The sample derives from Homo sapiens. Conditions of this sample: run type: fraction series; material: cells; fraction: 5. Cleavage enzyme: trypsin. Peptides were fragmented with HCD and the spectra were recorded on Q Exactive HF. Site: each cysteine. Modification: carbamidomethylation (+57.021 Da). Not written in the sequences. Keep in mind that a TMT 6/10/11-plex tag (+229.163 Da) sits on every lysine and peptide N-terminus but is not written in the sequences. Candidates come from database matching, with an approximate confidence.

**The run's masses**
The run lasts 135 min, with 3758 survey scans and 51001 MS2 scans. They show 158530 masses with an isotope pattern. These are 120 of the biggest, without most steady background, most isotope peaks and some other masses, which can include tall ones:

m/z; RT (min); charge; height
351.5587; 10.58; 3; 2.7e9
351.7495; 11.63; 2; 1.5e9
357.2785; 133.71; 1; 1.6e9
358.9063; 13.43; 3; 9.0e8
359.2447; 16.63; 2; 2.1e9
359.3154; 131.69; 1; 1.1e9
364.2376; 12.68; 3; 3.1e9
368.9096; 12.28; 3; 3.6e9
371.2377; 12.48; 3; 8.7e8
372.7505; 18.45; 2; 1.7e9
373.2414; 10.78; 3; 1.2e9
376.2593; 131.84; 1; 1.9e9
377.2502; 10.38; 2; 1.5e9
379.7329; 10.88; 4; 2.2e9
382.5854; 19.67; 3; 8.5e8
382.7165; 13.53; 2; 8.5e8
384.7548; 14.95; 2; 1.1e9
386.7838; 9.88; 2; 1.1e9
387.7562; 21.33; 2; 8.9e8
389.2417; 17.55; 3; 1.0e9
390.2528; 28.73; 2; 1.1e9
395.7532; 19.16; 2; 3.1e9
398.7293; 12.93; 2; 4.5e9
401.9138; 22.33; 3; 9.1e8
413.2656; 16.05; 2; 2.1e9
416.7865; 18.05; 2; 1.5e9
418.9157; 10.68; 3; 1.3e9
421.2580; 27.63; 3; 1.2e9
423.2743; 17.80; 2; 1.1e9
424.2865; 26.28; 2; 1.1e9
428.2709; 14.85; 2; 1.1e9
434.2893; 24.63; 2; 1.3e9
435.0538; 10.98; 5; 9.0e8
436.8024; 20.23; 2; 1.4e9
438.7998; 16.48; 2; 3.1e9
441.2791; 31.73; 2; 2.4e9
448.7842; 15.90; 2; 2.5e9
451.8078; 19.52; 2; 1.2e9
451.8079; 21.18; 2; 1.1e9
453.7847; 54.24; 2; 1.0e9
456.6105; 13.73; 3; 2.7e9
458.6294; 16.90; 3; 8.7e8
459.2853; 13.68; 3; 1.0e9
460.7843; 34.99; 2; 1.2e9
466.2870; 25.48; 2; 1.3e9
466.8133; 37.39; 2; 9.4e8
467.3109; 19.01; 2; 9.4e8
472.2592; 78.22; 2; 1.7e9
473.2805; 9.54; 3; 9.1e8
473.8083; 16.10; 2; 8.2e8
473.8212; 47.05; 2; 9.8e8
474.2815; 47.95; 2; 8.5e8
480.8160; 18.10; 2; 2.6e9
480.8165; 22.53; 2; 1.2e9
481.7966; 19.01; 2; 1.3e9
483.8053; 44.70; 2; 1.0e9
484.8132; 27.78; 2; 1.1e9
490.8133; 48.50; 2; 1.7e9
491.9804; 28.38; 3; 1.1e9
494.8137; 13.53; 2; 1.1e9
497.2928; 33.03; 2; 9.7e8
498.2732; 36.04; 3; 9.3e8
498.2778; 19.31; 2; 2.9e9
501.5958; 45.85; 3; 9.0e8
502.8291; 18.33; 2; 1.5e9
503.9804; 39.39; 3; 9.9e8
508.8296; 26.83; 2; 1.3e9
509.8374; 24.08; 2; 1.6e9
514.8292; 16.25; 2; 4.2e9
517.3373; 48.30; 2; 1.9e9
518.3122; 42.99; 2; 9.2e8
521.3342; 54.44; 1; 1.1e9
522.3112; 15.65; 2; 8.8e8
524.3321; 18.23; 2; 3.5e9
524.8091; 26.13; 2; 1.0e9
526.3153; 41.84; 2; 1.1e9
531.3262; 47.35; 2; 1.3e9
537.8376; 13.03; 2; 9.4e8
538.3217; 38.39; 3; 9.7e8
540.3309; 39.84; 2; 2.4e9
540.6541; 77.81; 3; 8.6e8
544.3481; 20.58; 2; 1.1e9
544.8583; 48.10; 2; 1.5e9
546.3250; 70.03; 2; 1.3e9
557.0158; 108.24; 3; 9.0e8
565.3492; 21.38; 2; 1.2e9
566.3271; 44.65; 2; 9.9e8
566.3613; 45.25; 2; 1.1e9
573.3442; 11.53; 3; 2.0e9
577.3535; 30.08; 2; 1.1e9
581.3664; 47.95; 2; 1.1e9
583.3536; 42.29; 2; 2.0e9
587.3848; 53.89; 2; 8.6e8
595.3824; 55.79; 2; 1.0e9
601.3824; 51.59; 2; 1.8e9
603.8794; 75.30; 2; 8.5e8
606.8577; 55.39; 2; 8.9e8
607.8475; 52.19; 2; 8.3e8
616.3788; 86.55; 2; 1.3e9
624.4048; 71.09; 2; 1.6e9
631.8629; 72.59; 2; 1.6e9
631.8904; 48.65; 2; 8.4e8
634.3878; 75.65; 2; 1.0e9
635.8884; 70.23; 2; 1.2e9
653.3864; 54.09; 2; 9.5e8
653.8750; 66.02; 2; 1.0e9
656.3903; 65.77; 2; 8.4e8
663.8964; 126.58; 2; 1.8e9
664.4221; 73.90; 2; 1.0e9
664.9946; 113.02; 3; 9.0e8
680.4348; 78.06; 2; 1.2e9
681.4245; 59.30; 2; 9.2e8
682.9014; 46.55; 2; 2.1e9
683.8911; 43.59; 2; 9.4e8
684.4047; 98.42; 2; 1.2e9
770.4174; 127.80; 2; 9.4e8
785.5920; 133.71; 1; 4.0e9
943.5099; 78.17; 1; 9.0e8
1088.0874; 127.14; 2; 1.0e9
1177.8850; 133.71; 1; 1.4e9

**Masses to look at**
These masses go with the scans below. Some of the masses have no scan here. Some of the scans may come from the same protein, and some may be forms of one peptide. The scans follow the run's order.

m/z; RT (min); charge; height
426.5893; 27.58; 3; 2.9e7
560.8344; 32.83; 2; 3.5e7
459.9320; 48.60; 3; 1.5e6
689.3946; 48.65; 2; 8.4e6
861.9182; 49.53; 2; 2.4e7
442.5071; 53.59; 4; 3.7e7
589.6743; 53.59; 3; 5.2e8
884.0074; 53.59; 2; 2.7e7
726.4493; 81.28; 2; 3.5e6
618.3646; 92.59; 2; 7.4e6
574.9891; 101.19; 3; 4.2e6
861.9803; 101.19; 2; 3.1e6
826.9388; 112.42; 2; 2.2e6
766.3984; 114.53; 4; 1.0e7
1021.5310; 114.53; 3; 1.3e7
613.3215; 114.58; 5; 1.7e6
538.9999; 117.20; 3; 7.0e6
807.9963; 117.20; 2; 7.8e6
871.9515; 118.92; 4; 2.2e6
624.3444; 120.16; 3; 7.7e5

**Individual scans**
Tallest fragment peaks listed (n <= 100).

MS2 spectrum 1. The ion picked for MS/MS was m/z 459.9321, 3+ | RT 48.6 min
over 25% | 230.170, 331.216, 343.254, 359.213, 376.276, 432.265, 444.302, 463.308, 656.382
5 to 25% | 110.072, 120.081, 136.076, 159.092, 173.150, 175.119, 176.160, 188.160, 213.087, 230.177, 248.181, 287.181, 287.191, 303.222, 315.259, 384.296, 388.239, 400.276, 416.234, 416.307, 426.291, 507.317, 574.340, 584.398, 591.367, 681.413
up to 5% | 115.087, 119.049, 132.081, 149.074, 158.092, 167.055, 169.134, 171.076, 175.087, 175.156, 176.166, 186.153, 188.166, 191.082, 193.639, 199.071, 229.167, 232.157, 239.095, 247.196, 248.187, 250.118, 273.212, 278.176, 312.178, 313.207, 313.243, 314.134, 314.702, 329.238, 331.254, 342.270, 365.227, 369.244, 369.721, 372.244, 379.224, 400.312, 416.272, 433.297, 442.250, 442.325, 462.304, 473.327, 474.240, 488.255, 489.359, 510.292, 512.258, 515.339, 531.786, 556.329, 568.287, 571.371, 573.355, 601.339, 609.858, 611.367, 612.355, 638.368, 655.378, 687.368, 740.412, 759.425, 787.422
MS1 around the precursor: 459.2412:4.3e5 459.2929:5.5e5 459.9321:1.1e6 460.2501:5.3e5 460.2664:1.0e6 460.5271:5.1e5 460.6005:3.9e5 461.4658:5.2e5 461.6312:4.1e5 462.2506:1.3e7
Assigned peaks: y1 (376.276), y2 (463.308), y2 2+ (232.157), y3 (591.367), b1 (343.254), b2 (444.302), b4 (656.382), b5 (787.422), y3-H2O (573.355), y3-NH3 (574.340), y3-H2O 2+ (287.181), b2-H2O (426.291), b4-H2O (638.368), a1 (315.259), a2 (416.307), a5 (759.425), internal TPD (314.134), tag ion (230.170)
Peptide candidates:
  LTPDMQSK (98%)
Source protein: VIP36-like protein (LMAN2L, Q9H0V9)

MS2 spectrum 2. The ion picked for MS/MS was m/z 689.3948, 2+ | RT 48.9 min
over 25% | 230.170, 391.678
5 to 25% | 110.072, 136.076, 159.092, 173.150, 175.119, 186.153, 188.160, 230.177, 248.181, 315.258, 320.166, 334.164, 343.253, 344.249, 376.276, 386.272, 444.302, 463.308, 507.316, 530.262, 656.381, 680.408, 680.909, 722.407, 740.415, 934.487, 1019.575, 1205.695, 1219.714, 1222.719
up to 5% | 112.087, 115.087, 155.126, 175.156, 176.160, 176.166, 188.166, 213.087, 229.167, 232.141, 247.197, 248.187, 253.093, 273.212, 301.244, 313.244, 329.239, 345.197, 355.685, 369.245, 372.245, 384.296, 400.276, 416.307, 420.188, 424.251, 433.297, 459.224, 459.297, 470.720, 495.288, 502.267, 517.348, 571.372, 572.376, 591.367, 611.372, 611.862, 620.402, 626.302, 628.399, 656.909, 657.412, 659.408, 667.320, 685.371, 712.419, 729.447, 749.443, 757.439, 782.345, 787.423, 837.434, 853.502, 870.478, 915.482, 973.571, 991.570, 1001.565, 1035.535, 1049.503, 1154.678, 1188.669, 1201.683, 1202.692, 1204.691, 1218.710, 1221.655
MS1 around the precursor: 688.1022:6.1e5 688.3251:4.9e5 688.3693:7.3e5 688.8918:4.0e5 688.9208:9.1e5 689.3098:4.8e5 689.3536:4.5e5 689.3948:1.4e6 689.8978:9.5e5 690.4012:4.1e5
Same neutral mass as scan 1, in a different charge state and at about the same time. Shared peaks include scan 1's b1, b2, b4, b5, y1, y2 and y3.
Assigned peaks: y1 (376.276), y2 (463.308), y3 (591.367), y4 (722.407), y5 (837.434), y6 (934.487), y7 (1035.535), b1 (343.253), b2 (444.302), b4 (656.381), b5 (787.423), b6 (915.482), a1 (315.258), a2 (416.307), tag ion (230.170)
Peptide candidates:
  LTPDMQSK (99%)
Source protein: VIP36-like protein (LMAN2L, Q9H0V9)
Probable second peptide in the scan: RLEEIMK, charge 2, m/z 688.92; its peaks: y2 (507.316), y3 (620.402), b3 (628.399), y4 (749.443), b4 (757.439), y6 (991.570), b6 (1001.565)

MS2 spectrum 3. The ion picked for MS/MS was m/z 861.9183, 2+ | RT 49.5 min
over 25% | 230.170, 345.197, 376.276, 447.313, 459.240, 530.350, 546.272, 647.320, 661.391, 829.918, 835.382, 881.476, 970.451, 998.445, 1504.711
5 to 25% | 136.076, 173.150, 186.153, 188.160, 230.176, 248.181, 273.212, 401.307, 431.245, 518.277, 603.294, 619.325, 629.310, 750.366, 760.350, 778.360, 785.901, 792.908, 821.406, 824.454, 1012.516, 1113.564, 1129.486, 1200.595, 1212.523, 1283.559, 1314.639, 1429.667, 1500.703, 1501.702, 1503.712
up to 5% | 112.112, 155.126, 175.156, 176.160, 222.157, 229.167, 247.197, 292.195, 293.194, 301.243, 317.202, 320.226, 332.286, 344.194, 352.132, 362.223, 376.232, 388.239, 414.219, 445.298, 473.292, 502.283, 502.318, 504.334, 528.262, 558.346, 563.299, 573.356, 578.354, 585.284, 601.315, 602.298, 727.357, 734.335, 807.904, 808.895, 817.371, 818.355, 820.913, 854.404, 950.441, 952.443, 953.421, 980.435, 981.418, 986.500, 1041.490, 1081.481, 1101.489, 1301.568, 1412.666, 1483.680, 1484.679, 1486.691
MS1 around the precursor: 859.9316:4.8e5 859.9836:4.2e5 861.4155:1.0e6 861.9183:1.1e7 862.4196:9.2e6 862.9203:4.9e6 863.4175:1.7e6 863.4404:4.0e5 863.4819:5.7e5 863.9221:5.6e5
Assigned peaks: y1 (376.276), y2 (447.313), b1 (345.197), b2 (459.240), b3 (546.272), b4 (647.320), b5 (778.360), b6 (835.382), b7 (998.445), b8 (1129.486), y3-CH4SO (530.350), y4-CH4SO (661.391), y5-CH4SO (824.454), y6-CH4SO (881.476), y7-CH4SO (1012.516), y8-CH4SO (1113.564), y9-CH4SO (1200.595), y10-CH4SO (1314.639), b3-H2O (528.262), b4-H2O (629.310), b5-H2O (760.350), b6-H2O (817.371), b6-NH3 (818.355), b7-H2O (980.435), b7-NH3 (981.418), b9-CH4SO (1212.523), b10-CH4SO (1283.559), a1 (317.202), a2 (431.245), a3 (518.277), a4 (619.325), a5 (750.366), a7 (970.451), a8 (1101.489), precursor-CH4SO 2+ (829.918), internal MGY (352.132), imm Y (136.076), tag ion (230.170)
Peptide candidates:
  DNSTMGYMM[+15.9949]AK (70%)
  DNSTMGYM[+15.9949]MAK (30%)
Positional isomers that this scan does not fully resolve.
Source protein: Heat shock protein HSP 90-beta (HSP90AB1, P08238) (or a close relative)

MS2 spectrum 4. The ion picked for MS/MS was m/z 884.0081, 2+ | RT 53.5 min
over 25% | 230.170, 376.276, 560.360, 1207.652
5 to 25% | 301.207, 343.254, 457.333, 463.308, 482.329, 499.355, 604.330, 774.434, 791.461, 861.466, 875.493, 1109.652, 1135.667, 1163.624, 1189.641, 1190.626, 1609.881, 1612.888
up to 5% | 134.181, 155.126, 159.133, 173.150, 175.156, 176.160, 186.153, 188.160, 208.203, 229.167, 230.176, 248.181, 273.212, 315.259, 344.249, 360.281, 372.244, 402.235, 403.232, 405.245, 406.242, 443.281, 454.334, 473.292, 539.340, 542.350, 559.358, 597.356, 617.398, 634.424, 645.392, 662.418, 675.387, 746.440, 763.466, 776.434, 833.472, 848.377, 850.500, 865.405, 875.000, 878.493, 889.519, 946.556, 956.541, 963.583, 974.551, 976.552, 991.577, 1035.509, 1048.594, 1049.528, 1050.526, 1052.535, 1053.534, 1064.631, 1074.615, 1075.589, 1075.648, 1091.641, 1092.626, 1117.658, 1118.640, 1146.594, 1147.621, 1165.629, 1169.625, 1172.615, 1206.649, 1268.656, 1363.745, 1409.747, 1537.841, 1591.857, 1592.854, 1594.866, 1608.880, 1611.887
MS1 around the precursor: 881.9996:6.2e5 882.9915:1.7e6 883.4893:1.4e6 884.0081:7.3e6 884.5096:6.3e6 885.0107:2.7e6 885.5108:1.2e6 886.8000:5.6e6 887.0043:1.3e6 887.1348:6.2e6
Assigned peaks: y1 (376.276), y2 (463.308), y3 (560.360), y4 (675.387), y5 (776.434), y6 (889.519), y7 (976.552), y9 (1268.656), b1 (343.254), b2 (499.355), b3 (662.418), b4 (791.461), b5 (878.493), b6 (991.577), b7 (1092.626), b8 (1207.652), b8 2+ (604.330), y3-H2O (542.350), b2-NH3 (482.329), b3-NH3 (645.392), b4-NH3 (774.434), b5-NH3 (861.466), b6-NH3 (974.551), b7-H2O (1074.615), b7-NH3 (1075.589), b8-H2O (1189.641), b8-NH3 (1190.626), a1 (315.259), a3 (634.424), a4 (763.466), a5 (850.500), a6 (963.583), a7 (1064.631), precursor-H2O 2+ (875.000), precursor-NH3 2+ (875.493), tag ion (230.170)
Peptide candidates:
  IRYESLTDPSK (99%)
Source protein: Heat shock protein HSP 90-beta (HSP90AB1, P08238) (or a close relative)

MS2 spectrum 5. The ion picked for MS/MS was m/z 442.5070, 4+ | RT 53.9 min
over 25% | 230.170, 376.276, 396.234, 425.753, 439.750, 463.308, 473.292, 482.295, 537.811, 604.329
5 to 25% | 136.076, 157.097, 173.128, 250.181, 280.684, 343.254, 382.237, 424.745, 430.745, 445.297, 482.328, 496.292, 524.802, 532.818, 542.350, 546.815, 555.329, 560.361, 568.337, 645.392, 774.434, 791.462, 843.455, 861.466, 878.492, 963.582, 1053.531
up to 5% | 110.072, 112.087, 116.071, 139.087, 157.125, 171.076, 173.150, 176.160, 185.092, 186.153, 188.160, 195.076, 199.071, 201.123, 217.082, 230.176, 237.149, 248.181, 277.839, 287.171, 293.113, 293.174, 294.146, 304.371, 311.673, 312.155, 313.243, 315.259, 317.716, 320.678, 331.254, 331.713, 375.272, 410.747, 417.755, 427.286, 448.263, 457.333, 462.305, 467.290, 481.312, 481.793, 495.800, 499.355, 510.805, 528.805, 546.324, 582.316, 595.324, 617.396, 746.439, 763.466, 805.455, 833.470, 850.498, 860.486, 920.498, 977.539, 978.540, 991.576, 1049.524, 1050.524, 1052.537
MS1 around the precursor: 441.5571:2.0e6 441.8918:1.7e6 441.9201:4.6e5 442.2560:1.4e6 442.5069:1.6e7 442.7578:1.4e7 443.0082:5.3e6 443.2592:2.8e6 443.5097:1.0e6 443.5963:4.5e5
The same neutral mass as scan 4, in a different charge state and at about the same time. Shared peaks include that scan's b2, b4, b5, b6, b8 2+, y1, y2 and y3.
Assigned peaks: y1 (376.276), y2 (463.308), y3 (560.361), y3 2+ (280.684), b1 (343.254), b2 (499.355), b2 2+ (250.181), b3 2+ (331.713), b4 (791.462), b4 2+ (396.234), b5 (878.492), b5 2+ (439.750), b6 (991.576), b6 2+ (496.292), b7 2+ (546.815), b8 2+ (604.329), y2-H2O (445.297), y3-H2O (542.350), b2-NH3 (482.328), b3-NH3 (645.392), b4-NH3 (774.434), b5-H2O (860.486), b5-NH3 (861.466), b5-H2O 2+ (430.745), b7-H2O 2+ (537.811), b8-H2O 2+ (595.324), a1 (315.259), a4 (763.466), a5 (850.498), a6 (963.582), internal PS-CO (157.097), internal SL-CO (173.128), internal PS (185.092), internal ES-H2O (199.071), internal SL (201.123), internal ES (217.082), internal YE (293.113), imm R-NH3 (112.087), imm Y (136.076), tag ion (230.170)
Peptide candidates:
  IRYESLTDPSK (99%)
Source protein: Heat shock protein HSP 90-beta (HSP90AB1, P08238) (or a close relative)

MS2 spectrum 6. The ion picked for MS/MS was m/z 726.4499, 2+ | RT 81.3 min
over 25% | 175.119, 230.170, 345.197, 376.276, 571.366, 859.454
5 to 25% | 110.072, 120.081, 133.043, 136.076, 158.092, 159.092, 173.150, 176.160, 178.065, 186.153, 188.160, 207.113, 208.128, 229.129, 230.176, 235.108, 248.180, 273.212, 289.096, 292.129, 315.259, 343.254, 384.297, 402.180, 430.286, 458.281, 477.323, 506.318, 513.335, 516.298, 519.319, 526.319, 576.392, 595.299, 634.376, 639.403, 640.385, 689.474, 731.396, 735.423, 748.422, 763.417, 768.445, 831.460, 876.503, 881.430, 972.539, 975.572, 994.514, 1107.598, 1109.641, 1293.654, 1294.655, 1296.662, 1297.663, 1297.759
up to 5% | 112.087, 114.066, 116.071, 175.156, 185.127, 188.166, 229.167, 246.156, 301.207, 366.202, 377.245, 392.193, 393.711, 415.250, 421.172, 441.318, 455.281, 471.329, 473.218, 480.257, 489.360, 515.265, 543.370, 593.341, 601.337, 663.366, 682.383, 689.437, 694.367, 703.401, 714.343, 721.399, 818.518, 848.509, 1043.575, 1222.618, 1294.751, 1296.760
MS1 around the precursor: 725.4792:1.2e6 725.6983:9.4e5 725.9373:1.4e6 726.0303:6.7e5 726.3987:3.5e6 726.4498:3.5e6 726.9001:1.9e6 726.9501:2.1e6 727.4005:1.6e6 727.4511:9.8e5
Assigned peaks: y1 (376.276), y2 (477.323), y3 (576.392), y4 (689.474), y5 (818.518), y7 (1109.641), b1 (343.254), b2 (506.318), b3 (634.376), b4 (763.417), b5 (876.503), b6 (975.572), a1 (315.259), a4 (735.423), a5 (848.509), imm Y (136.076), tag ion (230.170)
Peptide candidates:
  IYQELVTK (99%)
Source protein: Transformation/transcription domain-associated protein (TRRAP, Q9Y4A5)

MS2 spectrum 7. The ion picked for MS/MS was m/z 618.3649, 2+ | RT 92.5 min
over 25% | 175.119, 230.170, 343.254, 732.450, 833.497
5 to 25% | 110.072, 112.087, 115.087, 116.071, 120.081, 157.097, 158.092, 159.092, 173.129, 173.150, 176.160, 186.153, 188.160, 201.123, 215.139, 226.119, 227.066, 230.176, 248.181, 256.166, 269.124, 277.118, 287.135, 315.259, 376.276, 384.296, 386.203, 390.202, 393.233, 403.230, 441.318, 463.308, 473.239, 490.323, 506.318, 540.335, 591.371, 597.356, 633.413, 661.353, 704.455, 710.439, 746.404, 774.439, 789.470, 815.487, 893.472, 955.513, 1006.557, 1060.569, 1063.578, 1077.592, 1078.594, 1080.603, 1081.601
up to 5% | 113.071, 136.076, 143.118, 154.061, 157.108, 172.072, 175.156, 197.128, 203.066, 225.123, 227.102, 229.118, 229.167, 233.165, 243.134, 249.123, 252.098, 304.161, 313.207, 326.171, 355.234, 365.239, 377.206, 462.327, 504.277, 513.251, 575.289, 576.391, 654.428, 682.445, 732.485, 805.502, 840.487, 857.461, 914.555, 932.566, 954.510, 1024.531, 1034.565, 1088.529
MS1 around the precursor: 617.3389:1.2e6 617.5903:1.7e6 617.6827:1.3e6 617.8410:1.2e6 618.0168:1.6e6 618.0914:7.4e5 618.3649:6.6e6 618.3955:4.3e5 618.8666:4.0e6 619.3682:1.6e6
Assigned peaks: y1 (175.119), y2 (304.161), y3 (403.230), y4 (504.277), y6 (746.404), y7 (893.472), b1 (343.254), b2 (490.323), b4 (732.450), b5 (833.497), b6 (932.566), y1-H2O (157.108), y1-NH3 (158.092), y2-NH3 (287.135), y3-NH3 (386.203), b5-H2O (815.487), b6-H2O (914.555), a1 (315.259), a2 (462.327), a3 (591.371), a4 (704.455), a5 (805.502), internal FEL (390.202), imm R-NH3 (112.087), imm F (120.081), tag ion (230.170)
Peptide candidates:
  LFELTVER (99%)
Source protein: VIP36-like protein (LMAN2L, Q9H0V9)
Probable second peptide in the scan: M[+15.9949]LNGLEDSIGLSK, charge 3, m/z 617.68; its peaks: y1 (376.276), y2 (463.308), y3 (576.391), y4 (633.413), b4 (661.353), b5 (774.439), y8 (1077.592)

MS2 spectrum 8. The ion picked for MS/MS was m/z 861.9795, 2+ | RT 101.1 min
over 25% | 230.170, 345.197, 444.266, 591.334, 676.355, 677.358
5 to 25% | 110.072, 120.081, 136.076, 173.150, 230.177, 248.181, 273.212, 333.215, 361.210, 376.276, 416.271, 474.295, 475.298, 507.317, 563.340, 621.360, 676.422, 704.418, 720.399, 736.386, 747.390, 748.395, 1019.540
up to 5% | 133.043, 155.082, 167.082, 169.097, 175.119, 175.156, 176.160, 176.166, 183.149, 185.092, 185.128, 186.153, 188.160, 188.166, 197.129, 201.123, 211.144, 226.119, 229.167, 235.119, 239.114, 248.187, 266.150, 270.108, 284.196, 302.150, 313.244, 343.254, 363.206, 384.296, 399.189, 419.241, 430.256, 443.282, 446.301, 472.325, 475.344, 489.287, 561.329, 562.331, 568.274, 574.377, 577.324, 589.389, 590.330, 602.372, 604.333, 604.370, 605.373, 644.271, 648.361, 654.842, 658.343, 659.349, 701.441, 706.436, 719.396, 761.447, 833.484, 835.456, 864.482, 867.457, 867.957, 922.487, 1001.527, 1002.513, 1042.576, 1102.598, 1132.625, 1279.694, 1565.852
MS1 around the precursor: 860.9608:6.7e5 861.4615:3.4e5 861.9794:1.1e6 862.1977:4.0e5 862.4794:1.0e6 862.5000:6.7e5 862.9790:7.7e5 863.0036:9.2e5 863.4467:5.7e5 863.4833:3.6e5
Assigned peaks: y1 (376.276), y2 (507.317), y3 (621.360), y4 (736.386), y5 (835.456), y6 (922.487), y7 (1019.540), y8 (1132.625), y9 (1279.694), b1 (345.197), b2 (444.266), b3 (591.334), b4 (704.418), b8 (1102.598), y3-NH3 (604.333), y7-H2O (1001.527), y7-NH3 (1002.513), a2 (416.271), a3 (563.340), a4 (676.422), internal PSVD (399.189), internal PSVDNM (644.271), imm F (120.081), tag ion (230.170)
Peptide candidates:
  DVFLPSVDNMK (99%)
Source protein: VIP36-like protein (LMAN2L, Q9H0V9)

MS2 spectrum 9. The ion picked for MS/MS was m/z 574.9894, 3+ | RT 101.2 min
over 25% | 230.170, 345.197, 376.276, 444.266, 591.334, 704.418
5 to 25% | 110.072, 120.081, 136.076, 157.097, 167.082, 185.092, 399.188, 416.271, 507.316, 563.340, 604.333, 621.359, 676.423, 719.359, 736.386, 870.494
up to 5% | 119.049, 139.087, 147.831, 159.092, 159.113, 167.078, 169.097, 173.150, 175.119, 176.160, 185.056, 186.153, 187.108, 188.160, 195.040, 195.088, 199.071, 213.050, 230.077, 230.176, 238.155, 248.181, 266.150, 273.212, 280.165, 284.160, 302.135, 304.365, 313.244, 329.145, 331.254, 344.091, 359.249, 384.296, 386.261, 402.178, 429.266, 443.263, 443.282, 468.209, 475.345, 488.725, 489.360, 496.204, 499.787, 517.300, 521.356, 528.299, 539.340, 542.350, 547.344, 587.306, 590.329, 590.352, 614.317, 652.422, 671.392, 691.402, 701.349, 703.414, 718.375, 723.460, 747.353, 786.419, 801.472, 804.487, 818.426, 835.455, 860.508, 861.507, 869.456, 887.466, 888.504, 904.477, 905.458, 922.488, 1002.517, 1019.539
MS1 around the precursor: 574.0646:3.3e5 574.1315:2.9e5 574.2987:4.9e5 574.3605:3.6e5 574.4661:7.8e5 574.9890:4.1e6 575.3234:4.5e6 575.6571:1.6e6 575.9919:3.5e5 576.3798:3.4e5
The same neutral mass as scan 8, at another charge and at about the same time. Shared peaks include that scan's b4, y1, y2, y3, y4, y5, y6 and y7.
Assigned peaks: y1 (376.276), y2 (507.316), y3 (621.359), y4 (736.386), y5 (835.455), y6 (922.488), y7 (1019.539), b1 (345.197), b2 (444.266), b3 (591.334), b4 (704.418), b5 (801.472), b6 (888.504), y1-NH3 (359.249), y3-NH3 (604.333), y4-H2O (718.375), y4-NH3 (719.359), y5-NH3 (818.426), y6-H2O (904.477), y6-NH3 (905.458), y7-NH3 (1002.517), b6-H2O (870.494), a2 (416.271), a3 (563.340), a4 (676.423), a6 (860.508), internal PS-CO (157.097), internal SV-CO (159.113), internal PS-H2O (167.082), internal SV-H2O (169.097), internal PS (185.092), internal SV (187.108), internal DN (230.077), internal PSV-H2O (266.150), internal PSV (284.160), internal SVD (302.135), internal VDN (329.145), internal PSVD (399.188), imm F (120.081), tag ion (230.170)
Peptide candidates:
  DVFLPSVDNMK (99%)
Source protein: VIP36-like protein (LMAN2L, Q9H0V9)

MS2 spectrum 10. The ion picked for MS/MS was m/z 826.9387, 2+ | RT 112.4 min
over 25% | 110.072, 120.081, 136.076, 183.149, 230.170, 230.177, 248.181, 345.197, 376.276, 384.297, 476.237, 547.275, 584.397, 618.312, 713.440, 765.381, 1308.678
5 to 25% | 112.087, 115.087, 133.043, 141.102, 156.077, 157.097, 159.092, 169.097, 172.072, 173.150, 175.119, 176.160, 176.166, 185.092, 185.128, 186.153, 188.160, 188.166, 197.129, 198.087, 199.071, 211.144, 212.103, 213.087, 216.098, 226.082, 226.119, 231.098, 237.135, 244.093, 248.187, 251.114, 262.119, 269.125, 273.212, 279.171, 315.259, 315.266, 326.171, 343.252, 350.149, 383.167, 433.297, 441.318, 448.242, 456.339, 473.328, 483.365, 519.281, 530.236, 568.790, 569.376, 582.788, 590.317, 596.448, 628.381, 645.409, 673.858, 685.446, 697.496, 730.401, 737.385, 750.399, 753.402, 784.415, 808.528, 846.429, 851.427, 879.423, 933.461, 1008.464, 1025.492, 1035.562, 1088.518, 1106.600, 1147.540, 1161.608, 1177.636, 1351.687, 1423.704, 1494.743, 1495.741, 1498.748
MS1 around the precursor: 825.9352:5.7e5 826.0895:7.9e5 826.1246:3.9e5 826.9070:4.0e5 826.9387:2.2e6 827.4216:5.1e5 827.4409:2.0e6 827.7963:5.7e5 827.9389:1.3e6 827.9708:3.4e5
Assigned peaks: y2 (279.171), y5 (645.409), y8 (1035.562), y9 (1106.600), y10 (1177.636), y11 (1308.678), b1 (345.197), b2 (476.237), b3 (547.275), b4 (618.312), b5 (765.381), b6 (879.423), b7 (1008.464), b8 2+ (582.788), y5-NH3 (628.381), b8-NH3 (1147.540), a2 (448.242), a3 (519.281), a4 (590.317), a5 (737.385), a6 (851.427), imm R-NH3 (112.087), imm F (120.081), tag ion (230.170)
Peptide candidates:
  DMAAFNERPIIF (99%)
Source protein: NADP-dependent malic enzyme (ME1, P48163)

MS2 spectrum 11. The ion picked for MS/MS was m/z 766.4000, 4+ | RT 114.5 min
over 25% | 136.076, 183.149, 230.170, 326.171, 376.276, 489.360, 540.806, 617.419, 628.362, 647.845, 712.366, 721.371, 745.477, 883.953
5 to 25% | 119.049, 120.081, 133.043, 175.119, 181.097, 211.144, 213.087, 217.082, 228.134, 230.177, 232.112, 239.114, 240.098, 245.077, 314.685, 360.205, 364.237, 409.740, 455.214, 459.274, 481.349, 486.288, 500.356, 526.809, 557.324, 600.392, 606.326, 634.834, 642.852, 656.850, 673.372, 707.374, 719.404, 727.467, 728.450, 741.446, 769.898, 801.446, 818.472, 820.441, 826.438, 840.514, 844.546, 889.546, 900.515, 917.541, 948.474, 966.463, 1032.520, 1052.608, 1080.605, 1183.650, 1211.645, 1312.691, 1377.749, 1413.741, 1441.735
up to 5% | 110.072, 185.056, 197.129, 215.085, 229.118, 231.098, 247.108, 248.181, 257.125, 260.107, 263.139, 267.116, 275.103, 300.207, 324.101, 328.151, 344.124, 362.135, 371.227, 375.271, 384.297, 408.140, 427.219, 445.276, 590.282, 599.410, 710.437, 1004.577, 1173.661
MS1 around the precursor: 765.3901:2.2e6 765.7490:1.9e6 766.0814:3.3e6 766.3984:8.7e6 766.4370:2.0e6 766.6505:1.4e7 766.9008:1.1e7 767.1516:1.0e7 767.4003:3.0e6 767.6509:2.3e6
Assigned peaks: y1 (376.276), y2 (489.360), y3 (617.419), y4 (745.477), y5 (844.546), y6 (1004.577), b4 (719.404), b4 2+ (360.205), b5 (818.472), b5 2+ (409.740), b6 (917.541), b6 2+ (459.274), b7 (1080.605), b7 2+ (540.806), b8 (1211.645), b8 2+ (606.326), b9 (1312.691), b9 2+ (656.850), b10 (1441.735), b10 2+ (721.371), b11 2+ (769.898), b12 2+ (826.438), b13 2+ (883.953), b14 2+ (948.474), y3-H2O (599.410), y3-NH3 (600.392), y4-H2O (727.467), y4-NH3 (728.450), b5-NH3 (801.446), b6-NH3 (900.515), b9-H2O 2+ (647.845), b10-H2O 2+ (712.366), a6 (889.546), a7 (1052.608), a8 (1183.650), a10 (1413.741), internal PI-CO (183.149), internal PI (211.144), internal TE-H2O (213.087), internal DE-CO (217.082), internal VQ (228.134), internal EV (229.118), internal TE (231.098), internal CV-CO (232.112), internal DE (245.077), internal QQ (257.125), internal CV (260.107), internal VY (263.139), internal YC (324.101), internal PID (326.171), internal TEP (328.151), internal MTE (362.135), internal DEY (408.140), internal EPID (455.214), imm F (120.081), imm C(cam) (133.043), imm Y (136.076), tag ion (230.170)
Peptide candidates:
  RGFEVVYMTEPIDEYCVQQLK (99%)
Source protein: Heat shock protein HSP 90-beta (HSP90AB1, P08238)

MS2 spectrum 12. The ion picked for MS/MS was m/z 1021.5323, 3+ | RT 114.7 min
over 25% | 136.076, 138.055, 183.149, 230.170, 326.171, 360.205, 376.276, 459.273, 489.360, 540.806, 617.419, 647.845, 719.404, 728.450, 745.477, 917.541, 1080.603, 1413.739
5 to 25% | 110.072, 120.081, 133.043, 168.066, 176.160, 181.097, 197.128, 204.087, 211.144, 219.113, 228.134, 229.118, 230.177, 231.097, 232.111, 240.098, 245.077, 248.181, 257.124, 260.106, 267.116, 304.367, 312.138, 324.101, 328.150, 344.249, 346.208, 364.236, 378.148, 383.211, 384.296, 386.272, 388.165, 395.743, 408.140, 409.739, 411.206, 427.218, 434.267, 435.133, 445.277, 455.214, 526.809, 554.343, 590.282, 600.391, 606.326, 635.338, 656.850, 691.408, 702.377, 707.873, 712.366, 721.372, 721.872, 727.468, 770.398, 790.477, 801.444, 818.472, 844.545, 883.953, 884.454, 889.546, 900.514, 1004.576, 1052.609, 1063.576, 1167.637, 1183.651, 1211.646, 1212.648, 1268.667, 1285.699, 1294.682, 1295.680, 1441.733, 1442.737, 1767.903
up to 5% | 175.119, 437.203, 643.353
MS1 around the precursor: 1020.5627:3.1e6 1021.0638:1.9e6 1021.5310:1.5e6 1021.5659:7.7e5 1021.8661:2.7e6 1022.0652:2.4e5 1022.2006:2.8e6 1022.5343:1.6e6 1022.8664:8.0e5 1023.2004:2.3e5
The same neutral mass as scan 11, in a different charge state and at about the same time. Recurring here: scan 11's b10 2+, b13 2+, y1, y2, y3, y4, y5 and y6.
Assigned peaks: y1 (376.276), y2 (489.360), y3 (617.419), y4 (745.477), y5 (844.545), y6 (1004.576), y7 (1167.637), b1 (386.272), b4 (719.404), b4 2+ (360.205), b5 (818.472), b5 2+ (409.739), b6 (917.541), b6 2+ (459.273), b7 (1080.603), b7 2+ (540.806), b8 (1211.646), b8 2+ (606.326), b9 2+ (656.850), b10 (1441.733), b10 2+ (721.372), b13 2+ (883.953), y3-NH3 (600.391), y4-H2O (727.468), y4-NH3 (728.450), b4-NH3 (702.377), b5-NH3 (801.444), b6-NH3 (900.514), b7-NH3 (1063.576), b9-H2O (1294.682), b9-H2O 2+ (647.845), b10-H2O 2+ (712.366), a4 (691.408), a5 (790.477), a6 (889.546), a7 (1052.609), a8 (1183.651), a10 (1413.739), internal PI-CO (183.149), internal PI (211.144), internal VQ (228.134), internal EV (229.118), internal TE (231.097), internal CV-CO (232.111), internal DE (245.077), internal QQ (257.124), internal CV (260.106), internal YC (324.101), internal PID (326.171), internal TEP (328.150), internal CVQ (388.165), internal DEY (408.140), internal EPID (455.214), imm F (120.081), imm C(cam) (133.043), imm Y (136.076), tag ion (230.170), b10 2+ M+1 (721.872), b13 2+ M+1 (884.454), b8 M+1 (1212.648), b9-H2O M+1 (1295.680), b10 M+1 (1442.737)
Peptide candidates:
  RGFEVVYMTEPIDEYCVQQLK (99%)
Source protein: Heat shock protein HSP 90-beta (HSP90AB1, P08238)

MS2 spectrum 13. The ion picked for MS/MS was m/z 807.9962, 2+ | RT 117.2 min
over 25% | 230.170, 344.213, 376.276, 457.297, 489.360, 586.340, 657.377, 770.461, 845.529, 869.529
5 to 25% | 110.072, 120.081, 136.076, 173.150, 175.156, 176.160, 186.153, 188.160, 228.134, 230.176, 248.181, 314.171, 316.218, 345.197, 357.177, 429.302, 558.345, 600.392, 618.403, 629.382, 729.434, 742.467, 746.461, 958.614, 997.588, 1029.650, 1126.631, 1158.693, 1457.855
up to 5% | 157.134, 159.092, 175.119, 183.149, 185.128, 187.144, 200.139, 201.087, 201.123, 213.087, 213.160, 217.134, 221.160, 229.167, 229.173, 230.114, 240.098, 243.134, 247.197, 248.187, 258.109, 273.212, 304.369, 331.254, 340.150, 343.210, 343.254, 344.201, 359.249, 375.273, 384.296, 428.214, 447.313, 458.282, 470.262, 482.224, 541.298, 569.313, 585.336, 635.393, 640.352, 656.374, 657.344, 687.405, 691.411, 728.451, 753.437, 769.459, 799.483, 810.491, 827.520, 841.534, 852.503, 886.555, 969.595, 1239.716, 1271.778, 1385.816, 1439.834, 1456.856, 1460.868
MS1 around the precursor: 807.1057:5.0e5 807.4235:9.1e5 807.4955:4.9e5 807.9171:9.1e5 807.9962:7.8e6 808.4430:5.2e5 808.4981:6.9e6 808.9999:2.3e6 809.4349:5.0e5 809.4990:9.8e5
Assigned peaks: y1 (376.276), y2 (489.360), y3 (618.403), y4 (746.461), y5 (845.529), y6 (958.614), y7 (1029.650), y8 (1158.693), y9 (1271.778), b1 (344.213), b2 (457.297), b3 (586.340), b4 (657.377), b5 (770.461), b6 (869.529), b7 (997.588), b8 (1126.631), b9 (1239.716), y1-NH3 (359.249), y3-H2O (600.392), y4-H2O (728.451), y4-NH3 (729.434), y5-H2O (827.520), b3-NH3 (569.313), b4-NH3 (640.352), b5-NH3 (753.437), b6-NH3 (852.503), a1 (316.218), a2 (429.302), a3 (558.345), a4 (629.382), a5 (742.467), a6 (841.534), a7 (969.595), precursor-NH3 2+ (799.483), internal AI-CO (157.134), internal AI (185.128), internal VQ-CO (200.139), internal EA (201.087), internal IV (213.160), internal VQ (228.134), internal QE-CO (230.114), internal QE-H2O (240.098), internal LE (243.134), internal QE (258.109), internal LEA (314.171), internal VQE (357.177), internal IVQE (470.262), tag ion (230.170)
Peptide candidates:
  NLEAIVQEIK (99%)
Source protein: NADP-dependent malic enzyme (ME1, P48163)

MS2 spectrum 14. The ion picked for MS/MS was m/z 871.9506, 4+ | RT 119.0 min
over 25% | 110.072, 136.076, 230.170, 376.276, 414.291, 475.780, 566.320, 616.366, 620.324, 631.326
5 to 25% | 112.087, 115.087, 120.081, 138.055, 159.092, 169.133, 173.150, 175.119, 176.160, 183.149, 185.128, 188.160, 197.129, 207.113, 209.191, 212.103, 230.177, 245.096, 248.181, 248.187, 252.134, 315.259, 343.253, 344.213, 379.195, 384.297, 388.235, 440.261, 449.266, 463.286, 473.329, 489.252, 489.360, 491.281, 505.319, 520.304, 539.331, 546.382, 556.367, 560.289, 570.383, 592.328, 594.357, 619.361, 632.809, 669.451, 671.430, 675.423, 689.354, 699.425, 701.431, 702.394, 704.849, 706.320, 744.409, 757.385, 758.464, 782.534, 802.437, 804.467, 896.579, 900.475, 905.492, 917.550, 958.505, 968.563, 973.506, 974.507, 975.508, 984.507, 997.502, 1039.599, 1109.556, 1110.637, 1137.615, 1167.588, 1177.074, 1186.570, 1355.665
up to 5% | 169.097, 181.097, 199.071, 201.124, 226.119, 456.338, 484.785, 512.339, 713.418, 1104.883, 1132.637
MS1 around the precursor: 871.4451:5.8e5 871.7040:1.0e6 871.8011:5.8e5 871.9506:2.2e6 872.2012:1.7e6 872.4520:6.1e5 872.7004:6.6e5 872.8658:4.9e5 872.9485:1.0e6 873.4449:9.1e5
Assigned peaks: y1 (376.276), y2 (505.319), y3 (619.361), y4 2+ (388.235), y7 2+ (566.320), y9 2+ (689.354), y11 2+ (802.437), b1 (344.213), b2 (491.281), b3 (620.324), b4 (757.385), b4 2+ (379.195), b6 (984.507), b8 (1186.570), b14 2+ (997.502), b17 2+ (1177.074), a2 (463.286), a3 (592.328), imm H (110.072), imm R-NH3 (112.087), imm F (120.081), imm Y (136.076), tag ion (230.170)
Peptide candidates:
  NFEHLNSDFDRYLLLMDLQDRNEK selected as M+1 (99%)
Source protein: NADP-dependent malic enzyme (ME1, P48163)

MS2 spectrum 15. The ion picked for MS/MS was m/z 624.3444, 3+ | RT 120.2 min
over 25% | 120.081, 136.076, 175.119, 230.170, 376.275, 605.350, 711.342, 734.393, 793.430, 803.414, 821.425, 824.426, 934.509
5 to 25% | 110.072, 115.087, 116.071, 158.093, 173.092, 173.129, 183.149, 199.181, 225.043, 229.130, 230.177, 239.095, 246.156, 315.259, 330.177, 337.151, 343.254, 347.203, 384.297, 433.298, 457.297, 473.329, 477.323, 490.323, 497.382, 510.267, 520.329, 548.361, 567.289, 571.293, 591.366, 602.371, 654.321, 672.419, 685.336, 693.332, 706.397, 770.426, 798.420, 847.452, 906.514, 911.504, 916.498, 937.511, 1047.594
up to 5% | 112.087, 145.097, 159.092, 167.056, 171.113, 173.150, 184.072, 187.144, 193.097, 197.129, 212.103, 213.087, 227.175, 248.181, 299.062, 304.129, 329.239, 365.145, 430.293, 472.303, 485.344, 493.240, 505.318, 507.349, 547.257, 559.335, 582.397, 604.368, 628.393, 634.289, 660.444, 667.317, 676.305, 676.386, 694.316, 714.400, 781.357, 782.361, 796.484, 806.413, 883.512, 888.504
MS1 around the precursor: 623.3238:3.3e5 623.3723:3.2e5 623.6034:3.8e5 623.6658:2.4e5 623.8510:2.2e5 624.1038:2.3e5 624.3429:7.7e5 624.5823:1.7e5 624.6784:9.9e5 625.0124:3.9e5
Assigned peaks: y1 (175.119), y2 (246.156), y3 (347.203), y4 (510.267), y5 (567.289), y6 (654.321), y7 (711.342), y8 (824.426), y9 (937.511), b1 (343.254), b2 (490.323), b3 (605.350), b4 (734.393), b5 (821.425), b6 (934.509), b7 (1047.594), y1-NH3 (158.093), y2-NH3 (229.130), y3-NH3 (330.177), y4-NH3 (493.240), y7-H2O (693.332), y7-NH3 (694.316), y8-H2O (806.413), b5-H2O (803.414), b6-H2O (916.498), a1 (315.259), a4 (706.397), a5 (793.430), a6 (906.514), internal TA-CO (145.097), internal IG (171.113), internal TA (173.092), internal IL-CO (199.181), internal IL (227.175), internal GSGY (365.145), imm R-NH3 (112.087), imm F (120.081), imm Y (136.076), tag ion (230.170)
Peptide candidates:
  LFDESILIGSGYTAR (99%)
Source protein: Transformation/transcription domain-associated protein (TRRAP, Q9Y4A5)

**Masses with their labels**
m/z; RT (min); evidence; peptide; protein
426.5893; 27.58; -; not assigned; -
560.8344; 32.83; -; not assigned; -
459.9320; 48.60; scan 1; LTPDMQSK; LMAN2L
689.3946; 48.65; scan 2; LTPDMQSK; LMAN2L
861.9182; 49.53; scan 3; DNSTMGYMM[+15.9949]AK (site uncertain); HSP90AB1 (or a close relative)
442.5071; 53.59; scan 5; IRYESLTDPSK; HSP90AB1 (or a close relative)
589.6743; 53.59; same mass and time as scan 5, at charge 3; IRYESLTDPSK; HSP90AB1 (or a close relative)
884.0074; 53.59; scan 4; IRYESLTDPSK; HSP90AB1 (or a close relative)
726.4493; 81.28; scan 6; IYQELVTK; TRRAP
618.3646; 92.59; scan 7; LFELTVER; LMAN2L
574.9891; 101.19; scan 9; DVFLPSVDNMK; LMAN2L
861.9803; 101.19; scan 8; DVFLPSVDNMK; LMAN2L
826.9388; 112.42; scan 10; DMAAFNERPIIF; ME1
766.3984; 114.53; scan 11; RGFEVVYMTEPIDEYCVQQLK; HSP90AB1
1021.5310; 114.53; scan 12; RGFEVVYMTEPIDEYCVQQLK; HSP90AB1
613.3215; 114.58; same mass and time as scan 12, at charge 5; RGFEVVYMTEPIDEYCVQQLK; HSP90AB1
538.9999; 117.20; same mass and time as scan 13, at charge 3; NLEAIVQEIK; ME1
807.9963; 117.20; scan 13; NLEAIVQEIK; ME1
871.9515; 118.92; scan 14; NFEHLNSDFDRYLLLMDLQDRNEK selected as M+1; ME1
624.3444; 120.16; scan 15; LFDESILIGSGYTAR; TRRAP

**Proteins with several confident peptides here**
- Scans 1, 2, 7, 8 and 9: 3 peptides of VIP36-like protein (LMAN2L, Q9H0V9). These scans cover residues 87-94, 271-278 and 288-298 of its 348 residues.
- Scans 3, 4, 5, 11 and 12: 3 peptides of Heat shock protein HSP 90-beta (HSP90AB1, P08238). These scans cover residues 54-64, 506-526 and 613-623 of its 724 residues. 2 of the peptides could also come from a close relative.
- Scans 6 and 15: 2 peptides of Transformation/transcription domain-associated protein (TRRAP, Q9Y4A5). These scans cover residues 297-304 and 354-368 of its 3859 residues.
- Scans 10, 13 and 14: 3 peptides of NADP-dependent malic enzyme (ME1, P48163). These scans cover residues 61-84, 363-372 and 393-404 of its 572 residues.